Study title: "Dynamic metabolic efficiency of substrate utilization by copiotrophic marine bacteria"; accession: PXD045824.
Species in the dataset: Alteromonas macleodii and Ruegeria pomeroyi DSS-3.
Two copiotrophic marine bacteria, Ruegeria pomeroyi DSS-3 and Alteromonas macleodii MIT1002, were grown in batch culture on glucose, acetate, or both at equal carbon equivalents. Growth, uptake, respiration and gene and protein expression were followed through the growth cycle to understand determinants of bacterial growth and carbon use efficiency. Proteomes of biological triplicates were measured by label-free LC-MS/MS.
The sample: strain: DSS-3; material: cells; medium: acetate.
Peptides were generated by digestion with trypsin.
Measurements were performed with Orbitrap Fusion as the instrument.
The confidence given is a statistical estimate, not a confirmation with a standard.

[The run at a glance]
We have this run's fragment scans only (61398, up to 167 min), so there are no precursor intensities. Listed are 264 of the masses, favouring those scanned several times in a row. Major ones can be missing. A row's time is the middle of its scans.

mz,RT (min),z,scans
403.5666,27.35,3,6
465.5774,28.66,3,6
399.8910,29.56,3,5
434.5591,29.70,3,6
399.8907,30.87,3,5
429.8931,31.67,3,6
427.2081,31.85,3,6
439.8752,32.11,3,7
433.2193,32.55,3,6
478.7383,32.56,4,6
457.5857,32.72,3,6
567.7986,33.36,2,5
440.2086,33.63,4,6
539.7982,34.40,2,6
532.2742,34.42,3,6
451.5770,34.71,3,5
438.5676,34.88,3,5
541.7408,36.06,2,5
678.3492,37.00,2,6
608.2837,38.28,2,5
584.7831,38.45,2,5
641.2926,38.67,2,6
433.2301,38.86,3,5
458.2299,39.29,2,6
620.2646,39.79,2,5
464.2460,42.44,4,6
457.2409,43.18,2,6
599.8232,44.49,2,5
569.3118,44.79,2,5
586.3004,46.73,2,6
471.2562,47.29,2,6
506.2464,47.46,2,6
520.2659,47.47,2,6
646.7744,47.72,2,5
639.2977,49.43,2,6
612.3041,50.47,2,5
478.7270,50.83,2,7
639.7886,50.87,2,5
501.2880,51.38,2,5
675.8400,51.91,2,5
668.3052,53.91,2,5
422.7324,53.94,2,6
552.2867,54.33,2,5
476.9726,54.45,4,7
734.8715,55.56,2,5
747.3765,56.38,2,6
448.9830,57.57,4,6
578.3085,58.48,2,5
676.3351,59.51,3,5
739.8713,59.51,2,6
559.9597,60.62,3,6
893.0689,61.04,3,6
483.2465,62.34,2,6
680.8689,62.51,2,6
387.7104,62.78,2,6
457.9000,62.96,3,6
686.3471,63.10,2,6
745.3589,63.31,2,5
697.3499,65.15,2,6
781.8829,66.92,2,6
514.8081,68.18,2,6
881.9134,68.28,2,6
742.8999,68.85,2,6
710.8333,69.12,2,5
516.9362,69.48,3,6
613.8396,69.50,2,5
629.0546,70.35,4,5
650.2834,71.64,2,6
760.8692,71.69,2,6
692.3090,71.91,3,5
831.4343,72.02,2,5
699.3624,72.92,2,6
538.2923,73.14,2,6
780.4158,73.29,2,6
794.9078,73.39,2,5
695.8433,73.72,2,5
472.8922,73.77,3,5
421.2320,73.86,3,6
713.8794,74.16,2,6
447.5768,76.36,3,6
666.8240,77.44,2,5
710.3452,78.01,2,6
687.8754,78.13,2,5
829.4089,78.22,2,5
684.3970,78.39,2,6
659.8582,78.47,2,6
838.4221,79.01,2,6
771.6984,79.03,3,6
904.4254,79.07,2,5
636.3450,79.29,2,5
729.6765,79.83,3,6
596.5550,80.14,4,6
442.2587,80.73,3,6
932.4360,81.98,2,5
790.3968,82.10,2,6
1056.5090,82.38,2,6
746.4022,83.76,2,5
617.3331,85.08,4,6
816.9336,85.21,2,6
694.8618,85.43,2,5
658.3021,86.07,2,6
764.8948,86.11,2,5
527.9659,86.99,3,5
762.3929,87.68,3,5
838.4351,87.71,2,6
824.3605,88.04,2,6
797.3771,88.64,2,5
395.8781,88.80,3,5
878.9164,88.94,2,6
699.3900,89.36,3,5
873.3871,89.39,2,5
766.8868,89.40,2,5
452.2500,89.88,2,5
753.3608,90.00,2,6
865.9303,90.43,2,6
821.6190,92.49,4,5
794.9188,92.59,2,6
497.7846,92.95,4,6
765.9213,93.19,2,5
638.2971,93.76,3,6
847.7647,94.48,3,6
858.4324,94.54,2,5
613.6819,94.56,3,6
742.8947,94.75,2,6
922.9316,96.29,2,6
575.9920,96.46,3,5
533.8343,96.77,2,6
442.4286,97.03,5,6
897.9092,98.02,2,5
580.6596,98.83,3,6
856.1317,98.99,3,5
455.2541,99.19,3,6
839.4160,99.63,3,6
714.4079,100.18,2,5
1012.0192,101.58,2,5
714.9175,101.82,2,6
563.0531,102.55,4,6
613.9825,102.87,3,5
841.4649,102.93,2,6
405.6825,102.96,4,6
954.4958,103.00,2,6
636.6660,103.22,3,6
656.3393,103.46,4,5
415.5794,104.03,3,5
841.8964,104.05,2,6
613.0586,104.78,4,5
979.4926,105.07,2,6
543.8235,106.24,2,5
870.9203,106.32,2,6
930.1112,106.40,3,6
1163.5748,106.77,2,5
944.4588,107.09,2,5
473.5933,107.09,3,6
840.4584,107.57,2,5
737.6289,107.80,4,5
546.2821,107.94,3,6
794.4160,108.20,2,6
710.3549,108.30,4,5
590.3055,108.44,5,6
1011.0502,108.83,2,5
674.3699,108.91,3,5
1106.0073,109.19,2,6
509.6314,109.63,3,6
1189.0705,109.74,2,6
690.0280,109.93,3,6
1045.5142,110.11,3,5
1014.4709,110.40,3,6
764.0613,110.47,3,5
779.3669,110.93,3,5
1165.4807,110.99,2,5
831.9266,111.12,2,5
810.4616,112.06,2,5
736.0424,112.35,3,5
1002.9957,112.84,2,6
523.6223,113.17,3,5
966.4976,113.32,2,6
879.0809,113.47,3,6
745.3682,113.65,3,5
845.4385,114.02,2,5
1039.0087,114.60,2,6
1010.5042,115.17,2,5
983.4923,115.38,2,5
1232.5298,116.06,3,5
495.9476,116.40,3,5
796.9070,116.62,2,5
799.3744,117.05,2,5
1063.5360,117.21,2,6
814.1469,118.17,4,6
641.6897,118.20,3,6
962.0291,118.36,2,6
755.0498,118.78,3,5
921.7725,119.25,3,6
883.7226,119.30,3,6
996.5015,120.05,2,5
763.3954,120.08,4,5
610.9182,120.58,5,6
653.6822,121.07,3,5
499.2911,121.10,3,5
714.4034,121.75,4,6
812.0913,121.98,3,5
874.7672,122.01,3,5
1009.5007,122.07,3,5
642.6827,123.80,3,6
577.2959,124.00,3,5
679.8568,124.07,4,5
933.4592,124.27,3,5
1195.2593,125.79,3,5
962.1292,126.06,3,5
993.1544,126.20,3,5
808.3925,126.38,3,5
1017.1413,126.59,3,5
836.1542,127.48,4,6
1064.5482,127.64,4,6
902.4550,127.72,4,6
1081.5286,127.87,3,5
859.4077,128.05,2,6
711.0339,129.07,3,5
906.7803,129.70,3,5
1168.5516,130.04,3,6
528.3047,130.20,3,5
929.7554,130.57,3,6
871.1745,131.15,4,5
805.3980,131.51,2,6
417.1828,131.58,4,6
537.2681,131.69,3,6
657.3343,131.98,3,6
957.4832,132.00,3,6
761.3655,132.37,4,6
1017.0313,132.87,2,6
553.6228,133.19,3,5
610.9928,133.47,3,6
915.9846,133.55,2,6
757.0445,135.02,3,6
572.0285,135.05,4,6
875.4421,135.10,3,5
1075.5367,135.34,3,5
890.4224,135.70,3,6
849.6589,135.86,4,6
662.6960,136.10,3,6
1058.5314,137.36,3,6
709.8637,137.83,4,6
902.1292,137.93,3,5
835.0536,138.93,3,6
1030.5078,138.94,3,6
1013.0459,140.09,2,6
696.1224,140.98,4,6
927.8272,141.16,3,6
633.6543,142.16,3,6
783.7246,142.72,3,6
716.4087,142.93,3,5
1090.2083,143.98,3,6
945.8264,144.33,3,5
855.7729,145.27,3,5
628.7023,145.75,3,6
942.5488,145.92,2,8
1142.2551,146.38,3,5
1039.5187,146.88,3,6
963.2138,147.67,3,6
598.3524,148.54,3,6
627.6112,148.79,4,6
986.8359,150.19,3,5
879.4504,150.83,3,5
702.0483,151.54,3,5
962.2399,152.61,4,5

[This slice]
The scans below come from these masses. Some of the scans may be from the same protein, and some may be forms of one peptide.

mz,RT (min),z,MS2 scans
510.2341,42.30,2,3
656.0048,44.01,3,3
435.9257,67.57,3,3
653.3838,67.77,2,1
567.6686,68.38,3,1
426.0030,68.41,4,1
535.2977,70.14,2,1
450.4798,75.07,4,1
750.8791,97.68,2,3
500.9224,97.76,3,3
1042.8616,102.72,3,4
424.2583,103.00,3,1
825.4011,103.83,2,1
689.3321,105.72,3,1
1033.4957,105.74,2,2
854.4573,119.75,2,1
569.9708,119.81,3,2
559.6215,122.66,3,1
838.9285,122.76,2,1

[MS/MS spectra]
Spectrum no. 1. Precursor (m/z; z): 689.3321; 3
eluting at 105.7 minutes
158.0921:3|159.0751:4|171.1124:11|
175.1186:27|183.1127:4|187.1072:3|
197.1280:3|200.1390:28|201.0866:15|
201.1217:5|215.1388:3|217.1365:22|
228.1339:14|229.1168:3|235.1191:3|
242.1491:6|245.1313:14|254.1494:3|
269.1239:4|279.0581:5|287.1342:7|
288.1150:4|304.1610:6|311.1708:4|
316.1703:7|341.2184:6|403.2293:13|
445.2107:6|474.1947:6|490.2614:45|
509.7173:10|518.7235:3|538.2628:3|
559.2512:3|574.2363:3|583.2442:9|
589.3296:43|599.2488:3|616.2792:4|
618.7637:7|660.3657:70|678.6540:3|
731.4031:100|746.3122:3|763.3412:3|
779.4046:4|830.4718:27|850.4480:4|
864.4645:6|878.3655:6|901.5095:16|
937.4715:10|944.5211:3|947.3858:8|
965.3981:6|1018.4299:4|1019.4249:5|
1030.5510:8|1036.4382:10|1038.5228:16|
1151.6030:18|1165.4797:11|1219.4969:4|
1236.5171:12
Ions assigned: 158.0921 = y1-NH3; 159.0751 = int. SA; 171.1124 = int. AV; 175.1186 = y1; 187.1072 = int. VS; 201.0866 = int. AE; 201.1217 = int. VE-CO; 217.1365 = a2; 229.1168 = int. VE; 242.1491 = int. AVA; 245.1313 = b2; 287.1342 = y2-NH3; 304.1610 = y2; 316.1703 = b3; 341.2184 = int. VAAV; 403.2293 = y3; 445.2107 = b4; 490.2614 = y4; 559.2512 = b5; 589.3296 = y5; 599.2488 = b6-NH3; 616.2792 = b6; 660.3657 = y6; 731.4031 = y7; 746.3122 = b7-NH3; 763.3412 = b7; 830.4718 = y8; 878.3655 = b8; 901.5095 = y9; 947.3858 = b9-H2O; 965.3981 = b9; 1018.4299 = b10-H2O; 1019.4249 = b10-H2O isotope; 1030.5510 = y10; 1036.4382 = b10; 1165.4797 = b11; 1219.4969 = b12-NH3; 1236.5171 = b12
Proposed peptide: MLAENGFDSAEAVAAVSVER 99%
From: Helix-hairpin-helix DNA-binding motif class 1 domain-containing protein (SPO2326, Q5LR06)

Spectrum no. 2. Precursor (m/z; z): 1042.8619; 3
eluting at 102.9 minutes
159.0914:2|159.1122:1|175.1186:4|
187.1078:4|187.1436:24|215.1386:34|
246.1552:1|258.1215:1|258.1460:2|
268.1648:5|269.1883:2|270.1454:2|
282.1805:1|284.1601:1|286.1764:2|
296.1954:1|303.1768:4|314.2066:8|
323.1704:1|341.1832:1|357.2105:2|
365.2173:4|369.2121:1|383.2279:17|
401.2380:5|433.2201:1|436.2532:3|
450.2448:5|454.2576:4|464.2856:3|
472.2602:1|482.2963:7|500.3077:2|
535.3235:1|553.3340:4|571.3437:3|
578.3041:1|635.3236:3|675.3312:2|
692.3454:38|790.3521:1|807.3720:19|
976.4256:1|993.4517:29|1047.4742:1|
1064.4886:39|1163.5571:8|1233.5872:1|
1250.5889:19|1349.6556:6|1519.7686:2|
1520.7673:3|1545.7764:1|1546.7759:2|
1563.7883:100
Ions assigned: none
Proposed peptide: no peptide assigned

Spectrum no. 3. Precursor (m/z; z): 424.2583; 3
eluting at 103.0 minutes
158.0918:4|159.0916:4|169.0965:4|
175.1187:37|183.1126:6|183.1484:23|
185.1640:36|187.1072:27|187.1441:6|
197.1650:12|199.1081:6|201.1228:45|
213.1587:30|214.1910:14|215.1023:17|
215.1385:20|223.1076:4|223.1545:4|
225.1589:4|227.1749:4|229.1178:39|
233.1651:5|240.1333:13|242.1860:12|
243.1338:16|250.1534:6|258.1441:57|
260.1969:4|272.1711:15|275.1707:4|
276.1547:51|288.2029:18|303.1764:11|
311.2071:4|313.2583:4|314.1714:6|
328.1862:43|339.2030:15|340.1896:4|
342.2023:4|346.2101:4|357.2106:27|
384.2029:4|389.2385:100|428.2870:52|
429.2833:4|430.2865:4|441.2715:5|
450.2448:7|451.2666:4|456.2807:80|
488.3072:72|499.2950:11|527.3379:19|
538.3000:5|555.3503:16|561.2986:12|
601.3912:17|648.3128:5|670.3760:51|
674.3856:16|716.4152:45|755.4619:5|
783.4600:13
Ions assigned: 185.1640 = int. LV-CO; 187.1072 = int. DV-CO; 201.1228 = int. ID-CO; 213.1587 = int. LV; 214.1910 = a2; 215.1023 = int. DV; 215.1385 = int. LE-CO; 225.1589 = b2-NH3; 229.1178 = int. ID; 242.1860 = b2; 243.1338 = int. LE; 258.1441 = y2-H2O; 276.1547 = y2; 314.1714 = int. DVV; 328.1862 = int. IDV; 339.2030 = b3-H2O; 340.1896 = b3-NH3; 342.2023 = int. VLE; 357.2106 = b3; 389.2385 = y3; 428.2870 = a4; 441.2715 = int. DLVL; 456.2807 = b4; 488.3072 = y4; 555.3503 = b5; 601.3912 = y5; 670.3760 = b6; 716.4152 = y6; 755.4619 = a7; 783.4600 = b7
Proposed peptide: KIDVVDLVLEK 99%
From: Oligopeptide/dipeptide uptake family ABC transporter, permease protein (yejB, Q5LMM7)

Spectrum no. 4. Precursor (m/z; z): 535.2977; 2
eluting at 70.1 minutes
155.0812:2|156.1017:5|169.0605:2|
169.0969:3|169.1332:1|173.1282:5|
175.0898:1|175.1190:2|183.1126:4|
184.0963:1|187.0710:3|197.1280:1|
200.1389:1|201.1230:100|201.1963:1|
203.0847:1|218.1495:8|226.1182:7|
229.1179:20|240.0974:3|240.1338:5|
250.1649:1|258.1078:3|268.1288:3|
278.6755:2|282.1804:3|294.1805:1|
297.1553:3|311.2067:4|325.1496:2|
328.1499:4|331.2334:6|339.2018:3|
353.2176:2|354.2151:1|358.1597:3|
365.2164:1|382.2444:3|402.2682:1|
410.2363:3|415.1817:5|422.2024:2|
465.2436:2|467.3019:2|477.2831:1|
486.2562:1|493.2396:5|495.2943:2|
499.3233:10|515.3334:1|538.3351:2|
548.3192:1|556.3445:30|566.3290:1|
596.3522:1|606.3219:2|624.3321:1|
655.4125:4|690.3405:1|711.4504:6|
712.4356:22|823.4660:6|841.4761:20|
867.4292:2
Ions assigned: 155.0812 = int. GP; 169.0605 = int. EG-H2O; 169.0969 = int. PA; 187.0710 = int. EG; 200.1389 = y2-H2O; 201.1230 = a2; 218.1495 = y2; 226.1182 = int. GPA; 229.1179 = b2; 250.1649 = y5++; 278.6755 = y6++; 282.1804 = int. PAL; 331.2334 = y3; 339.2018 = int. GPAL; 353.2176 = int. PALA; 358.1597 = b3; 402.2682 = y4; 415.1817 = b4; 499.3233 = y5; 556.3445 = y6; 655.4125 = y7; 712.4356 = y8; 823.4660 = y9-H2O; 841.4761 = y9
Proposed peptide: DIEGVGPALAK 99%
From: Helix-hairpin-helix DNA-binding motif class 1 domain-containing protein (SPO2326, Q5LR06)

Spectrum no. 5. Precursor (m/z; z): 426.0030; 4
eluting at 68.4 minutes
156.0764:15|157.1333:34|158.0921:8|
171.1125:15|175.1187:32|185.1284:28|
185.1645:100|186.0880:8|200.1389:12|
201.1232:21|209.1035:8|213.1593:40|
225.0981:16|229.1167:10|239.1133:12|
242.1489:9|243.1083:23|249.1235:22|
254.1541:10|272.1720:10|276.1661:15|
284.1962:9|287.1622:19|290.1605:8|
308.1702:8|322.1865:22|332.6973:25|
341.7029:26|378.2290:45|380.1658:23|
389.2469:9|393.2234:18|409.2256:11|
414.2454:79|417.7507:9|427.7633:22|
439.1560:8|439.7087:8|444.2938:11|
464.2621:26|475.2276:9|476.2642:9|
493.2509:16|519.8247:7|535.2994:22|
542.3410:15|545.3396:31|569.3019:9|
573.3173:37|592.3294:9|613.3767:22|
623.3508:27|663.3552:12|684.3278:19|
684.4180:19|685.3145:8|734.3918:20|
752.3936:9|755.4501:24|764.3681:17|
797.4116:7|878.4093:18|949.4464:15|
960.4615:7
Ions assigned: 157.1333 = a2; 158.0921 = y1-NH3; 175.1187 = y1; 185.1284 = b2; 242.1489 = int. VAA; 284.1962 = int. ALV; 322.1865 = b3; 378.2290 = y8++; 393.2234 = b4; 414.2454 = y4; 427.7633 = y9++; 464.2621 = b5; 519.8247 = y11++; 535.2994 = b6; 542.3410 = y5; 613.3767 = y6; 663.3552 = b7; 684.4180 = y7; 734.3918 = b8; 755.4501 = y8
Proposed peptide: AIHAAAQALVAAAKPAAR 99%
From: Helix-hairpin-helix DNA-binding motif class 1 domain-containing protein (SPO2326, Q5LR06)

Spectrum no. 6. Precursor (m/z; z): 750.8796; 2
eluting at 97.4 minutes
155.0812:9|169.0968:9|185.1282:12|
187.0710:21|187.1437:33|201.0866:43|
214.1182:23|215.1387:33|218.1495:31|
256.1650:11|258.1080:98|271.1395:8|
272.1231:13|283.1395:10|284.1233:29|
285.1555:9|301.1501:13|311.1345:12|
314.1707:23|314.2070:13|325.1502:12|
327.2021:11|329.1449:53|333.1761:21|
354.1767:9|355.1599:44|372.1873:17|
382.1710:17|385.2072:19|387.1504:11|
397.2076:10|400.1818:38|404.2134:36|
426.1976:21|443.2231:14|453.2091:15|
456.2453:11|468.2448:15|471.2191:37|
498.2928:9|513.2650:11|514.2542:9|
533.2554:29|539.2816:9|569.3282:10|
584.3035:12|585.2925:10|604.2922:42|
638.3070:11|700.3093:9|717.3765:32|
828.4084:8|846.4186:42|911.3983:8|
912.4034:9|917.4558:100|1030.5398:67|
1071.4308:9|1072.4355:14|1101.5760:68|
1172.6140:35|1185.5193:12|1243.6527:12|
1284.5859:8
Ions assigned: 185.1282 = int. AL; 187.0710 = int. GE; 201.0866 = int. EA; 214.1182 = int. AAA; 218.1495 = y2; 256.1650 = int. AAL; 258.1080 = b3; 272.1231 = int. EAA; 301.1501 = a4; 311.1345 = b4-H2O; 314.1707 = int. LAE; 327.2021 = int. AAAL; 329.1449 = b4; 333.1761 = y3; 372.1873 = a5; 382.1710 = b5-H2O; 385.2072 = int. ALAE; 387.1504 = int. AEAD; 400.1818 = b5; 404.2134 = y4; 443.2231 = a6; 453.2091 = b6-H2O; 471.2191 = b6; 533.2554 = y5; 584.3035 = b7; 604.2922 = y6; 717.3765 = y7; 828.4084 = y8-H2O; 846.4186 = y8; 917.4558 = y9; 1030.5398 = y10; 1101.5760 = y11; 1172.6140 = y12; 1243.6527 = y13
Proposed peptide: AGEAAALAELAEADAK 99%
From: Helix-hairpin-helix DNA-binding motif class 1 domain-containing protein (SPO2326, Q5LR06)
Apparently also in the isolation window: TIVLC(cam)TGDMGFGAR [z=2] - 215.1387 = b2; 314.2070 = b3; 638.3070 = y6; 911.3983 = y9; 1071.4308 = y10

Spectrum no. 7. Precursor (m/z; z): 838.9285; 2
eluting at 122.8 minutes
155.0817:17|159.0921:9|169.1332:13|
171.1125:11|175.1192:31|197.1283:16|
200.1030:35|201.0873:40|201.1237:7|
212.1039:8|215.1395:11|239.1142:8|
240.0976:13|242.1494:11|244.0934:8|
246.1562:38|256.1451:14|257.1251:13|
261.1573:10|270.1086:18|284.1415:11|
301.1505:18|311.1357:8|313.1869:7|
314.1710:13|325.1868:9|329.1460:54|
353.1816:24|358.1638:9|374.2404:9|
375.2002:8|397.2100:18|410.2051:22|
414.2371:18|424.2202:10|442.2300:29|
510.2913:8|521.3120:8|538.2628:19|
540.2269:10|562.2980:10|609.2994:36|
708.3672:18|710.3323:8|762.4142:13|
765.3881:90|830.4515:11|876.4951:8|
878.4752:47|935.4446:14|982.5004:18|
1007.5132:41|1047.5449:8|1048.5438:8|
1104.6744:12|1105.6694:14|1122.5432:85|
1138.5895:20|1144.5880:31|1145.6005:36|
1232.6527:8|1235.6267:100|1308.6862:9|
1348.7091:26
Ions assigned: 171.1125 = int. LG; 175.1192 = y1; 200.1030 = b3; 201.0873 = int. AE; 246.1562 = y2; 301.1505 = a4; 311.1357 = b4-H2O; 314.1710 = int. AEI; 329.1460 = b4; 358.1638 = int. LDE; 375.2002 = y3; 414.2371 = a5; 424.2202 = b5-H2O; 442.2300 = b5; 538.2628 = y4; 609.2994 = y5; 708.3672 = y6; 765.3881 = y7; 878.4752 = y8; 1007.5132 = y9; 1122.5432 = y10; 1235.6267 = y11; 1348.7091 = y12
Proposed peptide: GAAEILDELGVAYEAR 99%
From: N5-carboxyaminoimidazole ribonucleotide mutase (purE, Q5LV09)

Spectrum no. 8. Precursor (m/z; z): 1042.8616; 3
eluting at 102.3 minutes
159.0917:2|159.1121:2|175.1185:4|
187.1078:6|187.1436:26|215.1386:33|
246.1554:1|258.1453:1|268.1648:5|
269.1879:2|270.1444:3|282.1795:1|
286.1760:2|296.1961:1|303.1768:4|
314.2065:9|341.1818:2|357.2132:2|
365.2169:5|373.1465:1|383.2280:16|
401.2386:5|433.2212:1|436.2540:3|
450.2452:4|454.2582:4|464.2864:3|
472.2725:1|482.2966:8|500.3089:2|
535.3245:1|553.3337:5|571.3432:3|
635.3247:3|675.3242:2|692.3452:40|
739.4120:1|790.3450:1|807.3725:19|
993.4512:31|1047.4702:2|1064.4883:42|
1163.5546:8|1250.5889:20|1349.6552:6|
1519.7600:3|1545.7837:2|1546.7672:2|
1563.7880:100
Ions assigned: none
Proposed peptide: unidentified

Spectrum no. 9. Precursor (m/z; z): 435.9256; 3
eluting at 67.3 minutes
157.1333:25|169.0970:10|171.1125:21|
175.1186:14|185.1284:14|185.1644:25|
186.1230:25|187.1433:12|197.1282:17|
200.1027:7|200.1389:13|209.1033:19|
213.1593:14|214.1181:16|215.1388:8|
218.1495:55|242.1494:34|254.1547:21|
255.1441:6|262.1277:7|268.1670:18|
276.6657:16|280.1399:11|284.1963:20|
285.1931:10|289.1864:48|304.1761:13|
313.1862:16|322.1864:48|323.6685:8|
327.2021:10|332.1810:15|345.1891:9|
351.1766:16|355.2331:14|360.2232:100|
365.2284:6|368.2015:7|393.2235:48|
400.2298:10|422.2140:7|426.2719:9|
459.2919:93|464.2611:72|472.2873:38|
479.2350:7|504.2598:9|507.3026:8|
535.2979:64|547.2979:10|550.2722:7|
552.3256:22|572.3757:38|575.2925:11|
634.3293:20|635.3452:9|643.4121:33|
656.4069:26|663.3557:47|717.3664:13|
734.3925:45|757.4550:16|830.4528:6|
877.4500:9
Compared with scan 5, the neutral mass is about 395.23 Da lighter. Shared peaks include that scan's b2, b3, b4, b5, b6, b7 and b8. Shifted by that mass: that scan's y6 to 218.1495 (y2 here), y7 to 289.1864 (y3 here), y8 to 360.2232 (y4 here).
Ions assigned: 157.1333 = a2; 171.1125 = int. VA; 185.1284 = b2; 185.1644 = int. LV-CO; 200.1027 = int. AQ; 200.1389 = y2-H2O; 209.1033 = int. HA; 213.1593 = int. LV; 214.1181 = int. AAA; 218.1495 = y2; 242.1494 = int. VAA; 280.1399 = int. HAA; 284.1963 = int. ALV; 289.1864 = y3; 304.1761 = b3-H2O; 313.1862 = int. QAL; 322.1864 = b3; 323.6685 = b7-NH3++; 332.1810 = b7++; 351.1766 = int. HAAA; 355.2331 = int. ALVA; 360.2232 = y4; 365.2284 = a4; 393.2235 = b4; 459.2919 = y5; 464.2611 = b5; 507.3026 = a6; 535.2979 = b6; 572.3757 = y6; 643.4121 = y7; 663.3557 = b7; 717.3664 = b8-NH3; 734.3925 = b8; 830.4528 = b9-NH3
Proposed peptide: AIHAAAQALVAAAK 99%
From: Helix-hairpin-helix DNA-binding motif class 1 domain-containing protein (SPO2326, Q5LR06)

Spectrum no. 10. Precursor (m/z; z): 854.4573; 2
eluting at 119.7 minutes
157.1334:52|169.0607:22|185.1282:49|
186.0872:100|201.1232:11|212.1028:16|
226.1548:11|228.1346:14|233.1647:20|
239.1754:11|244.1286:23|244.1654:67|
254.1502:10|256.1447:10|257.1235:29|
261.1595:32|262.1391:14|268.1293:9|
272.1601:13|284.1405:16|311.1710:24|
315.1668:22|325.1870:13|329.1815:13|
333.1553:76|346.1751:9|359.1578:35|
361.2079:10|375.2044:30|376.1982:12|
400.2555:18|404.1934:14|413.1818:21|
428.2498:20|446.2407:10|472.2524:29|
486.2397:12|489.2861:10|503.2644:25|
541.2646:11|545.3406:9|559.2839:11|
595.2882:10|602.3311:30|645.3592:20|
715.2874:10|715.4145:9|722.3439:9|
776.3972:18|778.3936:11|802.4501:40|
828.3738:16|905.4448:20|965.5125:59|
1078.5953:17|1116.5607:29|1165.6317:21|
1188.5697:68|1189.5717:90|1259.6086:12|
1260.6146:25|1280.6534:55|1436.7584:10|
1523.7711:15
Ions assigned: 157.1334 = a2; 185.1282 = b2; 226.1548 = y2-H2O; 244.1286 = int. SGV; 244.1654 = y2; 254.1502 = b3-H2O; 272.1601 = b3; 311.1710 = b4-H2O; 329.1815 = b4; 359.1578 = int. SGVD; 375.2044 = y3; 400.2555 = a5; 428.2498 = b5; 486.2397 = y4-NH3; 503.2644 = y4; 602.3311 = y5; 715.4145 = y6; 802.4501 = y7; 965.5125 = y8; 1078.5953 = y9; 1165.6317 = y10; 1280.6534 = y11; 1523.7711 = y14
Proposed peptide: ALSGVDSLYSIVQMPK 90%
From: N5-carboxyaminoimidazole ribonucleotide mutase (purE, Q5LV09)
Apparently also in the isolation window: GQFLAPWEMGNIVDK [z=2] - 186.0872 = b2; 262.1391 = y2; 333.1553 = b3; 361.2079 = y3; 446.2407 = b4; 645.3592 = y6; 776.3972 = y7; 905.4448 = y8; 1188.5697 = y10; 1259.6086 = y11

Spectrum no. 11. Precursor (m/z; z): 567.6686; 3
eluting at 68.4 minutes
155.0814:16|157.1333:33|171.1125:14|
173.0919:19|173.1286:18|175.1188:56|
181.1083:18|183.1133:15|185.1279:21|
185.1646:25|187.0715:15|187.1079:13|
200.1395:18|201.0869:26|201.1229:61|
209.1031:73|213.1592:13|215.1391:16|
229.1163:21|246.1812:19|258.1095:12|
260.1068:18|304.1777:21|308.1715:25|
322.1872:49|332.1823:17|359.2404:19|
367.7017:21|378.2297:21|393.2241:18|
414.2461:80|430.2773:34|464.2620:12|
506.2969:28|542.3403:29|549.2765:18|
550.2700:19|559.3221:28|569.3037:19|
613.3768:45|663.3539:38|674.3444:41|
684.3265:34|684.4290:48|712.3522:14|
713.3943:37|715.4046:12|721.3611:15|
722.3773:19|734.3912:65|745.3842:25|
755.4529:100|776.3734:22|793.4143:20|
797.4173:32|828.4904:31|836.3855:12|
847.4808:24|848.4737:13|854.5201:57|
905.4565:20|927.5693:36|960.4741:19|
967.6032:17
Same neutral mass as scan 5, at another charge and at about the same time. Shared peaks include scan 5's b7, b8, y1, y4, y5, y6, y8 and y8++.
Ions assigned: 157.1333 = a2; 171.1125 = int. VA; 175.1188 = y1; 181.1083 = int. HA-CO; 185.1279 = b2; 185.1646 = int. LV-CO; 200.1395 = int. AK; 209.1031 = int. HA; 213.1592 = int. LV; 304.1777 = b3-H2O; 322.1872 = b3; 332.1823 = b7++; 367.7017 = b8++; 378.2297 = y8++; 393.2241 = b4; 414.2461 = y4; 464.2620 = b5; 506.2969 = y16+++; 542.3403 = y5; 613.3768 = y6; 663.3539 = b7; 734.3912 = b8; 755.4529 = y8; 847.4808 = b9; 854.5201 = y9; 967.6032 = y10
Proposed peptide: AIHAAAQALVAAAKPAAR 99%
From: Helix-hairpin-helix DNA-binding motif class 1 domain-containing protein (SPO2326, Q5LR06)

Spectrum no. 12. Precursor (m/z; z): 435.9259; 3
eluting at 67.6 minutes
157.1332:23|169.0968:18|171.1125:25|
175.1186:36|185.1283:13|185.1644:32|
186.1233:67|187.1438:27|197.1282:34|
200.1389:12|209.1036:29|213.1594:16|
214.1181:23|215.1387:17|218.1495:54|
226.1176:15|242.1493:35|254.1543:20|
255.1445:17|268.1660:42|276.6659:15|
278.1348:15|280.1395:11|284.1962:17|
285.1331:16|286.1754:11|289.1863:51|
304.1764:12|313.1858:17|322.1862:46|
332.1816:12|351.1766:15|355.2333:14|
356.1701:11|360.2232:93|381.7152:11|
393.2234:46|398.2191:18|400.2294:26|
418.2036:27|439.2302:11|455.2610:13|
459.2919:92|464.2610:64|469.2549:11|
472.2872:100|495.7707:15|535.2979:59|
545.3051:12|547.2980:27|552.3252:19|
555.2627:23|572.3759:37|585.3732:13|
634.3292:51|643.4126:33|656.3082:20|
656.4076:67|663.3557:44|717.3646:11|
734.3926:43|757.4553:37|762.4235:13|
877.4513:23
Same precursor as scan 9 and at about the same time. Shared peaks include that scan's b7++, b8, y2, y3, y4, y5, y6 and y7.
Ions assigned: 157.1332 = a2; 185.1283 = b2; 200.1389 = y2-H2O; 214.1181 = int. AAA; 218.1495 = y2; 242.1493 = int. VAA; 280.1395 = int. HAA; 284.1962 = int. ALV; 289.1863 = y3; 304.1764 = b3-H2O; 313.1858 = int. QAL; 322.1862 = b3; 332.1816 = b7++; 351.1766 = int. HAAA; 355.2333 = int. ALVA; 360.2232 = y4; 393.2234 = b4; 459.2919 = y5; 464.2610 = b5; 535.2979 = b6; 572.3759 = y6; 643.4126 = y7; 663.3557 = b7; 717.3646 = b8-NH3; 734.3926 = b8
Proposed peptide: AIHAAAQALVAAAK 99%
From: Helix-hairpin-helix DNA-binding motif class 1 domain-containing protein (SPO2326, Q5LR06)

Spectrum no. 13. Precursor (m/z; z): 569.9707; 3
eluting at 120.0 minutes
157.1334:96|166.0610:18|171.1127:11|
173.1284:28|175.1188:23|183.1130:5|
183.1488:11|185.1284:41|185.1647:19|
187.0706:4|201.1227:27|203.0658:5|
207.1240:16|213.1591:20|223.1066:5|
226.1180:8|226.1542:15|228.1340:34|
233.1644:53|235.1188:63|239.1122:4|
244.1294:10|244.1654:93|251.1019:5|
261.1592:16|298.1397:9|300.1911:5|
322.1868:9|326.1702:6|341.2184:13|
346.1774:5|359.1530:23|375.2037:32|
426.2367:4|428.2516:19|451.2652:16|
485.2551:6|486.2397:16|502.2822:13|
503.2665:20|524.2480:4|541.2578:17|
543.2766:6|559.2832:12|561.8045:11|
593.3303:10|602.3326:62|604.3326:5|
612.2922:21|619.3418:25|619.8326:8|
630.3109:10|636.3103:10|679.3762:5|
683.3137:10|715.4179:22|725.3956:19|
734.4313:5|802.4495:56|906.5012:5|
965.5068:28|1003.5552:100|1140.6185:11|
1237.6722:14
The same neutral mass as scan 10, in a different charge state and at about the same time. Shared peaks include that scan's b5, y2, y3, y4, y5, y6, y7 and y8.
Ions assigned: 157.1334 = a2; 173.1284 = int. LS-CO; 183.1130 = int. LS-H2O; 185.1284 = b2; 185.1647 = int. IV-CO; 201.1227 = int. LS; 203.0658 = int. DS; 213.1591 = int. IV; 223.1066 = int. YS-CO; 226.1180 = int. SGV-H2O; 226.1542 = y2-H2O; 228.1340 = int. VQ; 244.1294 = int. SGV; 244.1654 = y2; 251.1019 = int. YS; 300.1911 = int. SIV; 341.2184 = int. IVQ; 359.1530 = int. SGVD; 375.2037 = y3; 428.2516 = b5; 485.2551 = y4-H2O; 486.2397 = y4-NH3; 503.2665 = y4; 543.2766 = b6; 602.3326 = y5; 612.2922 = b7-H2O; 630.3109 = b7; 715.4179 = y6; 802.4495 = y7; 965.5068 = y8
Proposed peptide: ALSGVDSLYSIVQMPK 99%
From: N5-carboxyaminoimidazole ribonucleotide mutase (purE, Q5LV09)

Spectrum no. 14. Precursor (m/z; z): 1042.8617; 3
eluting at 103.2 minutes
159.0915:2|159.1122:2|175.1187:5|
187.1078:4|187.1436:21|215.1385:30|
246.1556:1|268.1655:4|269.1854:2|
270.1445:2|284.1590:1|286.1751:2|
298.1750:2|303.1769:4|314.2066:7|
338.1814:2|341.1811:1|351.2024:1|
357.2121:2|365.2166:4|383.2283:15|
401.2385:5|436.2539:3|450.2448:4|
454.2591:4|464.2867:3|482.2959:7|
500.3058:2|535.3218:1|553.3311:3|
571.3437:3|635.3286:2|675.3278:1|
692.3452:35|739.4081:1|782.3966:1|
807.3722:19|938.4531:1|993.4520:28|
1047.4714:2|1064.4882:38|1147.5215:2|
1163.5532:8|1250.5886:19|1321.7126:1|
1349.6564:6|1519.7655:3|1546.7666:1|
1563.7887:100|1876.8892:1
Ions assigned: 175.1187 = y1; 383.2283 = b7++; 938.4531 = b17++; 1250.5886 = y24-H2O++; 1563.7887 = p++
Proposed peptide: QLPNRGVDFGHHDFAAIGRAFGGHGHTVR 35%

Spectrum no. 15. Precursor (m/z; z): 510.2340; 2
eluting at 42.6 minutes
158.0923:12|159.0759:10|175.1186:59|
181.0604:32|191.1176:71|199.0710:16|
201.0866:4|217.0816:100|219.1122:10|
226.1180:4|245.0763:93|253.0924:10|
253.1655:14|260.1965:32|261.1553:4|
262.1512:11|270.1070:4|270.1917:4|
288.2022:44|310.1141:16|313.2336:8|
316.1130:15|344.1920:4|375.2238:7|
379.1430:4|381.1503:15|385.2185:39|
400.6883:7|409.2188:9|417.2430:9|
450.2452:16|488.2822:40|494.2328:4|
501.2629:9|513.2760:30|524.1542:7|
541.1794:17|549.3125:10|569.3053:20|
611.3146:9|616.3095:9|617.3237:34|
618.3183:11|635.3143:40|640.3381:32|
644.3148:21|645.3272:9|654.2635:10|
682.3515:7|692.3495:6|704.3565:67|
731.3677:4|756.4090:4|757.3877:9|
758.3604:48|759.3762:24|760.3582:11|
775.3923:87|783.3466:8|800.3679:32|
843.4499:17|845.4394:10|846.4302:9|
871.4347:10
Ions assigned: 158.0923 = y1-NH3; 159.0759 = int. AS; 175.1186 = y1; 201.0866 = int. EA; 217.0816 = a2; 245.0763 = b2; 270.1917 = y2-H2O; 288.2022 = y2; 316.1130 = b3; 417.2430 = y3; 488.2822 = y4; 617.3237 = y5; 704.3565 = y6; 757.3877 = y7-H2O; 758.3604 = y7-NH3; 775.3923 = y7
Proposed peptide: DEASEAEIR 99%
From: Helix-hairpin-helix DNA-binding motif class 1 domain-containing protein (SPO2326, Q5LR06)

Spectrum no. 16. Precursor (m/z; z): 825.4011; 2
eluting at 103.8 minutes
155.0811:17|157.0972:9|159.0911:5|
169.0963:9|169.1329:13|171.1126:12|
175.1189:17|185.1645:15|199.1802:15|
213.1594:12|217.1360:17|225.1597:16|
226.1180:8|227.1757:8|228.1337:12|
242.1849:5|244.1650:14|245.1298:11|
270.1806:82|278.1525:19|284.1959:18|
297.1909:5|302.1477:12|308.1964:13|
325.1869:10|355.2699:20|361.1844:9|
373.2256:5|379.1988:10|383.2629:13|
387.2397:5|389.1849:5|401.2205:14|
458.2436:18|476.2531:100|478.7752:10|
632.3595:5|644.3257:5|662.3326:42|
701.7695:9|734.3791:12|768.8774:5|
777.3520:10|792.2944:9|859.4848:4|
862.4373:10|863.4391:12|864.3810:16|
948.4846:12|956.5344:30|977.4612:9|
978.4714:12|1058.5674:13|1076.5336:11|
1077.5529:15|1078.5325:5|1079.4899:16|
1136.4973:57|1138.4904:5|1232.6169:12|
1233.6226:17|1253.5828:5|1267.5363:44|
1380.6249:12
Ions assigned: 157.0972 = b2; 159.0911 = Imm-W; 171.1126 = int. GI; 199.1802 = int. II-CO; 217.1360 = int. IM-CO; 227.1757 = int. II; 242.1849 = a3; 245.1298 = int. IM; 270.1806 = b3; 278.1525 = y2; 284.1959 = int. GII; 355.2699 = a4; 361.1844 = y3-H2O; 379.1988 = y3; 383.2629 = b4; 389.1849 = int. IMGS; 458.2436 = y4-H2O; 476.2531 = y4; 644.3257 = y5-H2O; 662.3326 = y5; 777.3520 = y6; 864.3810 = y7; 1079.4899 = y9; 1136.4973 = y10; 1253.5828 = b12-H2O; 1267.5363 = y11; 1380.6249 = y12
Proposed peptide: VGIIMGSQSDWPTMK 99%
From: N5-carboxyaminoimidazole ribonucleotide mutase (purE, Q5LV09)

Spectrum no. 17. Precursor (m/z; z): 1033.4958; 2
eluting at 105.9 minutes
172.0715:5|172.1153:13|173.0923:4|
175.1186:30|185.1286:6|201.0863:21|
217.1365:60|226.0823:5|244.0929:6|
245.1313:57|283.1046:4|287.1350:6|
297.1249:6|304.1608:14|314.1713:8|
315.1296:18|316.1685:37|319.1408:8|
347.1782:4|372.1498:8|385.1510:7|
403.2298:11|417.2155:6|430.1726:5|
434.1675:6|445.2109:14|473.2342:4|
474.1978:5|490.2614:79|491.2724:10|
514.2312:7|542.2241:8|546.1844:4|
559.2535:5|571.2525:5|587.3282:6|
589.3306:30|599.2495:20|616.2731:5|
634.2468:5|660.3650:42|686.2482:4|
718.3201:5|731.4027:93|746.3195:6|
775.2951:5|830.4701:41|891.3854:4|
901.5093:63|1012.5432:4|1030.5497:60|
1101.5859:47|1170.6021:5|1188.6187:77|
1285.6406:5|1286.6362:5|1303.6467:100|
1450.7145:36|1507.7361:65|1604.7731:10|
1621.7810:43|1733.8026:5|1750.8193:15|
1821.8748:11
The same neutral mass as scan 1, at another charge and at about the same time. Recurring here: scan 1's y3, y4, y5, y6, y7, y8, y9 and y10.
Ions assigned: 172.0715 = int. NG; 173.0923 = int. AE-CO; 175.1186 = y1; 185.1286 = int. LA; 201.0863 = int. AE; 217.1365 = a2; 226.0823 = int. EN-H2O; 244.0929 = int. EN; 245.1313 = b2; 287.1350 = y2-NH3; 304.1608 = y2; 314.1713 = int. LAE; 315.1296 = int. AEN; 316.1685 = b3; 319.1408 = int. NGF; 372.1498 = int. AENG; 403.2298 = y3; 417.2155 = a4; 434.1675 = int. NGFD; 445.2109 = b4; 473.2342 = y4-NH3; 490.2614 = y4; 542.2241 = b5-NH3; 559.2535 = b5; 589.3306 = y5; 599.2495 = b6-NH3; 616.2731 = b6; 660.3650 = y6; 731.4027 = y7; 746.3195 = b7-NH3; 830.4701 = y8; 901.5093 = y9; 1012.5432 = y10-H2O; 1030.5497 = y10; 1101.5859 = y11; 1170.6021 = y12-H2O; 1188.6187 = y12; 1285.6406 = y13-H2O; 1286.6362 = y13-H2O isotope; 1303.6467 = y13; 1450.7145 = y14; 1507.7361 = y15; 1621.7810 = y16; 1733.8026 = y17-NH3; 1750.8193 = y17
Proposed peptide: MLAENGFDSAEAVAAVSVER 99%
From: Helix-hairpin-helix DNA-binding motif class 1 domain-containing protein (SPO2326, Q5LR06)

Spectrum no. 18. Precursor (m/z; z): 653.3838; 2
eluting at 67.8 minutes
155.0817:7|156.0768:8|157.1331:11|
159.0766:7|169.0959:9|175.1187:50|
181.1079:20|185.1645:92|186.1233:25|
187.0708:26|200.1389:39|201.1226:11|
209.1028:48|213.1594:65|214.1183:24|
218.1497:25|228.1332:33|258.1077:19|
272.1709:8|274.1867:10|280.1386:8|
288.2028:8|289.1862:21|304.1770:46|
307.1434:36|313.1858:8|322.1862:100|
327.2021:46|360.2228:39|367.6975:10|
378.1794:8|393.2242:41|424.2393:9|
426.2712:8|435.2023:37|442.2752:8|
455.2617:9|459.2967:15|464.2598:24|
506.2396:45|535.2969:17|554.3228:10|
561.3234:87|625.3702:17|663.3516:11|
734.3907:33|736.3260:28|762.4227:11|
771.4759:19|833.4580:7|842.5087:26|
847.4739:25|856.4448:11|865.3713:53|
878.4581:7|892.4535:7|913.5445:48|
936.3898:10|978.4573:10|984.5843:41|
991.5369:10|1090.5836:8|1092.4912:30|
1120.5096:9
Same neutral mass as scan 9, in a different charge state and at about the same time. Recurring here: that scan's b5, b6, b7, b8, y2, y3, y4 and y5.
Ions assigned: 157.1331 = a2; 181.1079 = int. HA-CO; 185.1645 = int. LV-CO; 200.1389 = y2-H2O; 201.1226 = y2-NH3; 209.1028 = int. HA; 213.1594 = int. LV; 214.1183 = int. AAA; 218.1497 = y2; 280.1386 = int. HAA; 289.1862 = y3; 304.1770 = b3-H2O; 313.1858 = int. QAL; 322.1862 = b3; 360.2228 = y4; 367.6975 = b8++; 393.2242 = b4; 424.2393 = b9++; 459.2967 = y5; 464.2598 = b5; 535.2969 = b6; 561.3234 = y12++; 663.3516 = b7; 734.3907 = b8; 771.4759 = y8; 842.5087 = y9; 847.4739 = b9; 913.5445 = y10; 984.5843 = y11
Proposed peptide: AIHAAAQALVAAAK 99%
From: Helix-hairpin-helix DNA-binding motif class 1 domain-containing protein (SPO2326, Q5LR06)

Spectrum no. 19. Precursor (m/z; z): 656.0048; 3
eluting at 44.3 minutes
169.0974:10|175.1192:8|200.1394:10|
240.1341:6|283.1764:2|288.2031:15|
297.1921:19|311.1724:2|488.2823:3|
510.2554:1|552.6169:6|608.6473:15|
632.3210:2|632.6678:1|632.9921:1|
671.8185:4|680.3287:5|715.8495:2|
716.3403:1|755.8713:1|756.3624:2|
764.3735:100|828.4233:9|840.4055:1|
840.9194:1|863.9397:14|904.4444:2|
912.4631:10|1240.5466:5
Relative to scan 15, this peptide measures about 946.54 Da heavier. The peaks in common include scan 15's y1, y2 and y4.
Ions assigned: 169.0974 = int. AP; 175.1192 = y1; 200.1394 = int. AK; 240.1341 = b3; 283.1764 = a4; 288.2031 = y2; 297.1921 = int. PAK; 311.1724 = b4; 488.2823 = y4; 608.6473 = y17+++; 632.3210 = y18+++; 671.8185 = y12-NH3++; 680.3287 = y12++; 715.8495 = y13++; 764.3735 = y14++; 828.4233 = y15++; 863.9397 = y16++; 904.4444 = y8; 912.4631 = y17++
Proposed peptide: AAPAKPAPSRDEASEAEIR 99%
From: Helix-hairpin-helix DNA-binding motif class 1 domain-containing protein (SPO2326, Q5LR06)

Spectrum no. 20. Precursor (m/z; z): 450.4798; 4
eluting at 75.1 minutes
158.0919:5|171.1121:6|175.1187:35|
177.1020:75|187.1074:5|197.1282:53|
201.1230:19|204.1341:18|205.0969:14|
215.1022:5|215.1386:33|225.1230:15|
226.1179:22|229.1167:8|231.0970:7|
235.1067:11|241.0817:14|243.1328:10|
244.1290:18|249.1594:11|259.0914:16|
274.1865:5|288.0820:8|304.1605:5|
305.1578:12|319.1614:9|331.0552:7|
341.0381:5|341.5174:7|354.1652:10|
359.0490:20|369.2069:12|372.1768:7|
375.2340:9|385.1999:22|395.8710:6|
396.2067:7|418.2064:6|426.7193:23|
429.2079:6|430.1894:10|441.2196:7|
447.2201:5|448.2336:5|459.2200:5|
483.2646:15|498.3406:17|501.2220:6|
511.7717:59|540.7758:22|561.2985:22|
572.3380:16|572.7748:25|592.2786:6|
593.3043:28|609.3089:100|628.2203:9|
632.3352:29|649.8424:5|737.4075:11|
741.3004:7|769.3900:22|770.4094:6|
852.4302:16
Ions assigned: 158.0919 = y1-NH3; 171.1121 = int. GL; 175.1187 = y1; 201.1230 = int. LD-CO; 215.1386 = a2; 225.1230 = b2-H2O; 229.1167 = int. LD; 231.0970 = int. EE-CO; 241.0817 = int. EE-H2O; 243.1328 = b2; 244.1290 = int. DK; 259.0914 = int. EE; 304.1605 = y2; 305.1578 = y5++; 341.5174 = y9+++; 354.1652 = b3-H2O; 369.2069 = y6++; 372.1768 = b3; 395.8710 = y10+++; 396.2067 = y10+++ isotope; 418.2064 = y7-NH3++; 426.7193 = y7++; 441.2196 = y3; 483.2646 = y8++; 501.2220 = b4; 511.7717 = y9++; 592.2786 = y5-NH3; 593.3043 = y10++; 609.3089 = y5; 649.8424 = y11++; 737.4075 = y6; 852.4302 = y7
Proposed peptide: ELEELYGLDKPAHER 99%
From: Oligopeptide/dipeptide uptake family ABC transporter, permease protein (yejB, Q5LMM7)
Apparently also in the isolation window: GFDLM(ox)HAGESIR [z=3] - 205.0969 = b2; 375.2340 = y3; 561.2985 = y5; 632.3352 = y6; 769.3900 = y7

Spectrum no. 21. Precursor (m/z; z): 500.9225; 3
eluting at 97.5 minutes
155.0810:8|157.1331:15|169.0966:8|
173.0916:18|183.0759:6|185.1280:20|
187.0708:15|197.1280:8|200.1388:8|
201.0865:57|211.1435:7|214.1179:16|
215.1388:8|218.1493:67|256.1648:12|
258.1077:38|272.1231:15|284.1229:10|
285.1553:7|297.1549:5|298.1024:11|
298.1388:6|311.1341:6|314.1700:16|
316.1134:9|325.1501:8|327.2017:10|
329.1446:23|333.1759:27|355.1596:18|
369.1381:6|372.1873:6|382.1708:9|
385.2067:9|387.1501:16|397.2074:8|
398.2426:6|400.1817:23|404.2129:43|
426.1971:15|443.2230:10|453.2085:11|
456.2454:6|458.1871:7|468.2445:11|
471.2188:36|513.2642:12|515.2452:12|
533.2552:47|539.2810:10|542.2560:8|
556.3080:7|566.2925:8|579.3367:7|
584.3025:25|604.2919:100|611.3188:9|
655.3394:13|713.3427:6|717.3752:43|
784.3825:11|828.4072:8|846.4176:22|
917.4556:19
The same neutral mass as scan 6, at another charge and at about the same time. The peaks in common include that scan's y2, y3, y4, y5, y6, y7, y8 and y9.
Ions assigned: 157.1331 = int. AL-CO; 173.0916 = int. EA-CO; 183.0759 = int. EA-H2O; 185.1280 = int. AL; 187.0708 = int. GE; 200.1388 = y2-H2O; 201.0865 = int. EA; 214.1179 = int. AAA; 218.1493 = y2; 256.1648 = int. AAL; 258.1077 = b3; 272.1231 = int. EAA; 298.1024 = int. EAD-H2O; 311.1341 = b4-H2O; 314.1700 = int. LAE; 316.1134 = int. EAD; 327.2017 = int. AAAL; 329.1446 = b4; 333.1759 = y3; 372.1873 = a5; 382.1708 = b5-H2O; 385.2067 = int. ALAE; 387.1501 = int. AEAD; 400.1817 = b5; 404.2129 = y4; 443.2230 = a6; 453.2085 = b6-H2O; 471.2188 = b6; 515.2452 = y5-H2O; 533.2552 = y5; 556.3080 = a7; 566.2925 = b7-H2O; 584.3025 = b7; 604.2919 = y6; 655.3394 = b8; 717.3752 = y7; 784.3825 = b9; 828.4072 = y8-H2O; 846.4176 = y8; 917.4556 = y9
Proposed peptide: AGEAAALAELAEADAK 99%
From: Helix-hairpin-helix DNA-binding motif class 1 domain-containing protein (SPO2326, Q5LR06)

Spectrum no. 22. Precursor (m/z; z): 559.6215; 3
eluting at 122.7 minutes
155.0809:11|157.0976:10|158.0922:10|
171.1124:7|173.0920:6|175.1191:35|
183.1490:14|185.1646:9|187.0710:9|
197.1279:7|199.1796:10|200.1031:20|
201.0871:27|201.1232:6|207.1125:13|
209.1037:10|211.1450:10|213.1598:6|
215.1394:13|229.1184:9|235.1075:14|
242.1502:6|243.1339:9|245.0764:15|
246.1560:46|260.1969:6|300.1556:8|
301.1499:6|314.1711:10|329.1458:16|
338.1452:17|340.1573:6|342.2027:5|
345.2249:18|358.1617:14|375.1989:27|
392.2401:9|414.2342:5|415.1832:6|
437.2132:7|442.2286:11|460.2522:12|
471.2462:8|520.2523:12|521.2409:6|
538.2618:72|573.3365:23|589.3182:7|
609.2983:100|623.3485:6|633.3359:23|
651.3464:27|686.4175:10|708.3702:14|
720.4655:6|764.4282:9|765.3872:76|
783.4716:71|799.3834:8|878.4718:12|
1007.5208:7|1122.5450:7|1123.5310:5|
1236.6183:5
The same neutral mass as scan 7, at another charge and at about the same time. Shared peaks include scan 7's y3, y4, y5, y6, y7, y8, y9 and y10.
Ions assigned: 157.0976 = int. GV; 158.0922 = y1-NH3; 171.1124 = int. LG; 173.0920 = int. AE-CO; 175.1191 = y1; 200.1031 = b3; 201.0871 = int. AE; 201.1232 = int. LD-CO; 207.1125 = int. AY-CO; 215.1394 = int. EI-CO; 229.1184 = int. LD; 235.1075 = int. AY; 243.1339 = int. EI; 245.0764 = int. DE; 246.1560 = y2; 300.1556 = int. ELG; 301.1499 = a4; 314.1711 = int. AEI; 329.1458 = b4; 342.2027 = int. ILD; 358.1617 = int. LDE; 375.1989 = y3; 414.2342 = a5; 415.1832 = int. DELG; 442.2286 = b5; 471.2462 = int. EILD; 520.2523 = y4-H2O; 521.2409 = y4-NH3; 538.2618 = y4; 609.2983 = y5; 708.3702 = y6; 765.3872 = y7; 799.3834 = b8; 878.4718 = y8; 1007.5208 = y9; 1122.5450 = y10
Proposed peptide: GAAEILDELGVAYEAR 99%
From: N5-carboxyaminoimidazole ribonucleotide mutase (purE, Q5LV09)
Apparently also in the isolation window: AHEVTLLQPLLDAVR [z=3] - 209.1037 = b2; 338.1452 = b3; 345.2249 = y3; 437.2132 = b4; 460.2522 = y4; 573.3365 = y5; 651.3464 = b6; 686.4175 = y6; 764.4282 = b7; 783.4716 = y7

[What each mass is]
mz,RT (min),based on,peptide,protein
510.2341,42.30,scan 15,DEASEAEIR,Helix-hairpin-helix DNA-binding motif class 1 domain-containing protein (Q5LR06)
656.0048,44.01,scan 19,AAPAKPAPSRDEASEAEIR,Helix-hairpin-helix DNA-binding motif class 1 domain-containing protein (Q5LR06)
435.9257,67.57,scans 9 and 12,AIHAAAQALVAAAK,Helix-hairpin-helix DNA-binding motif class 1 domain-containing protein (Q5LR06)
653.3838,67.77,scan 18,AIHAAAQALVAAAK,Helix-hairpin-helix DNA-binding motif class 1 domain-containing protein (Q5LR06)
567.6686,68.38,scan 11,AIHAAAQALVAAAKPAAR,Helix-hairpin-helix DNA-binding motif class 1 domain-containing protein (Q5LR06)
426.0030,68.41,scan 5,AIHAAAQALVAAAKPAAR,Helix-hairpin-helix DNA-binding motif class 1 domain-containing protein (Q5LR06)
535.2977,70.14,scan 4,DIEGVGPALAK,Helix-hairpin-helix DNA-binding motif class 1 domain-containing protein (Q5LR06)
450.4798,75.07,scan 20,ELEELYGLDKPAHER,yejB
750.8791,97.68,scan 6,AGEAAALAELAEADAK,Helix-hairpin-helix DNA-binding motif class 1 domain-containing protein (Q5LR06)
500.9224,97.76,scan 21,AGEAAALAELAEADAK,Helix-hairpin-helix DNA-binding motif class 1 domain-containing protein (Q5LR06)
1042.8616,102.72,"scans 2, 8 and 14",QLPNRGVDFGHHDFAAIGRAFGGHGHTVR (only a guess),-
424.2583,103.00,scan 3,KIDVVDLVLEK,yejB
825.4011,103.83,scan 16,VGIIMGSQSDWPTMK,purE
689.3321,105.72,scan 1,MLAENGFDSAEAVAAVSVER,Helix-hairpin-helix DNA-binding motif class 1 domain-containing protein (Q5LR06)
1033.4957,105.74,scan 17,MLAENGFDSAEAVAAVSVER,Helix-hairpin-helix DNA-binding motif class 1 domain-containing protein (Q5LR06)
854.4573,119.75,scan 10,ALSGVDSLYSIVQMPK,purE
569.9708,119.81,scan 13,ALSGVDSLYSIVQMPK,purE
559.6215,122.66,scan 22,GAAEILDELGVAYEAR,purE
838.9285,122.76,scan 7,GAAEILDELGVAYEAR,purE

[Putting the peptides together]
- Scans 1, 4, 5, 6, 9, 11, 12, 15, 17, 18, 19 and 21: 7 peptides of Helix-hairpin-helix DNA-binding motif class 1 domain-containing protein (SPO2326, Q5LR06). These scans cover residues 6-36, 50-67 and 117-151 of its 206 residues.
- Scans 3 and 20: 2 peptides of Oligopeptide/dipeptide uptake family ABC transporter, permease protein (yejB, Q5LMM7). These scans cover residues 85-99 and 119-129 of its 363 residues.
- Scans 7, 10, 13, 16 and 22: 3 peptides of N5-carboxyaminoimidazole ribonucleotide mutase (purE, Q5LV09). These scans cover residues 6-36 and 93-108 of its 162 residues.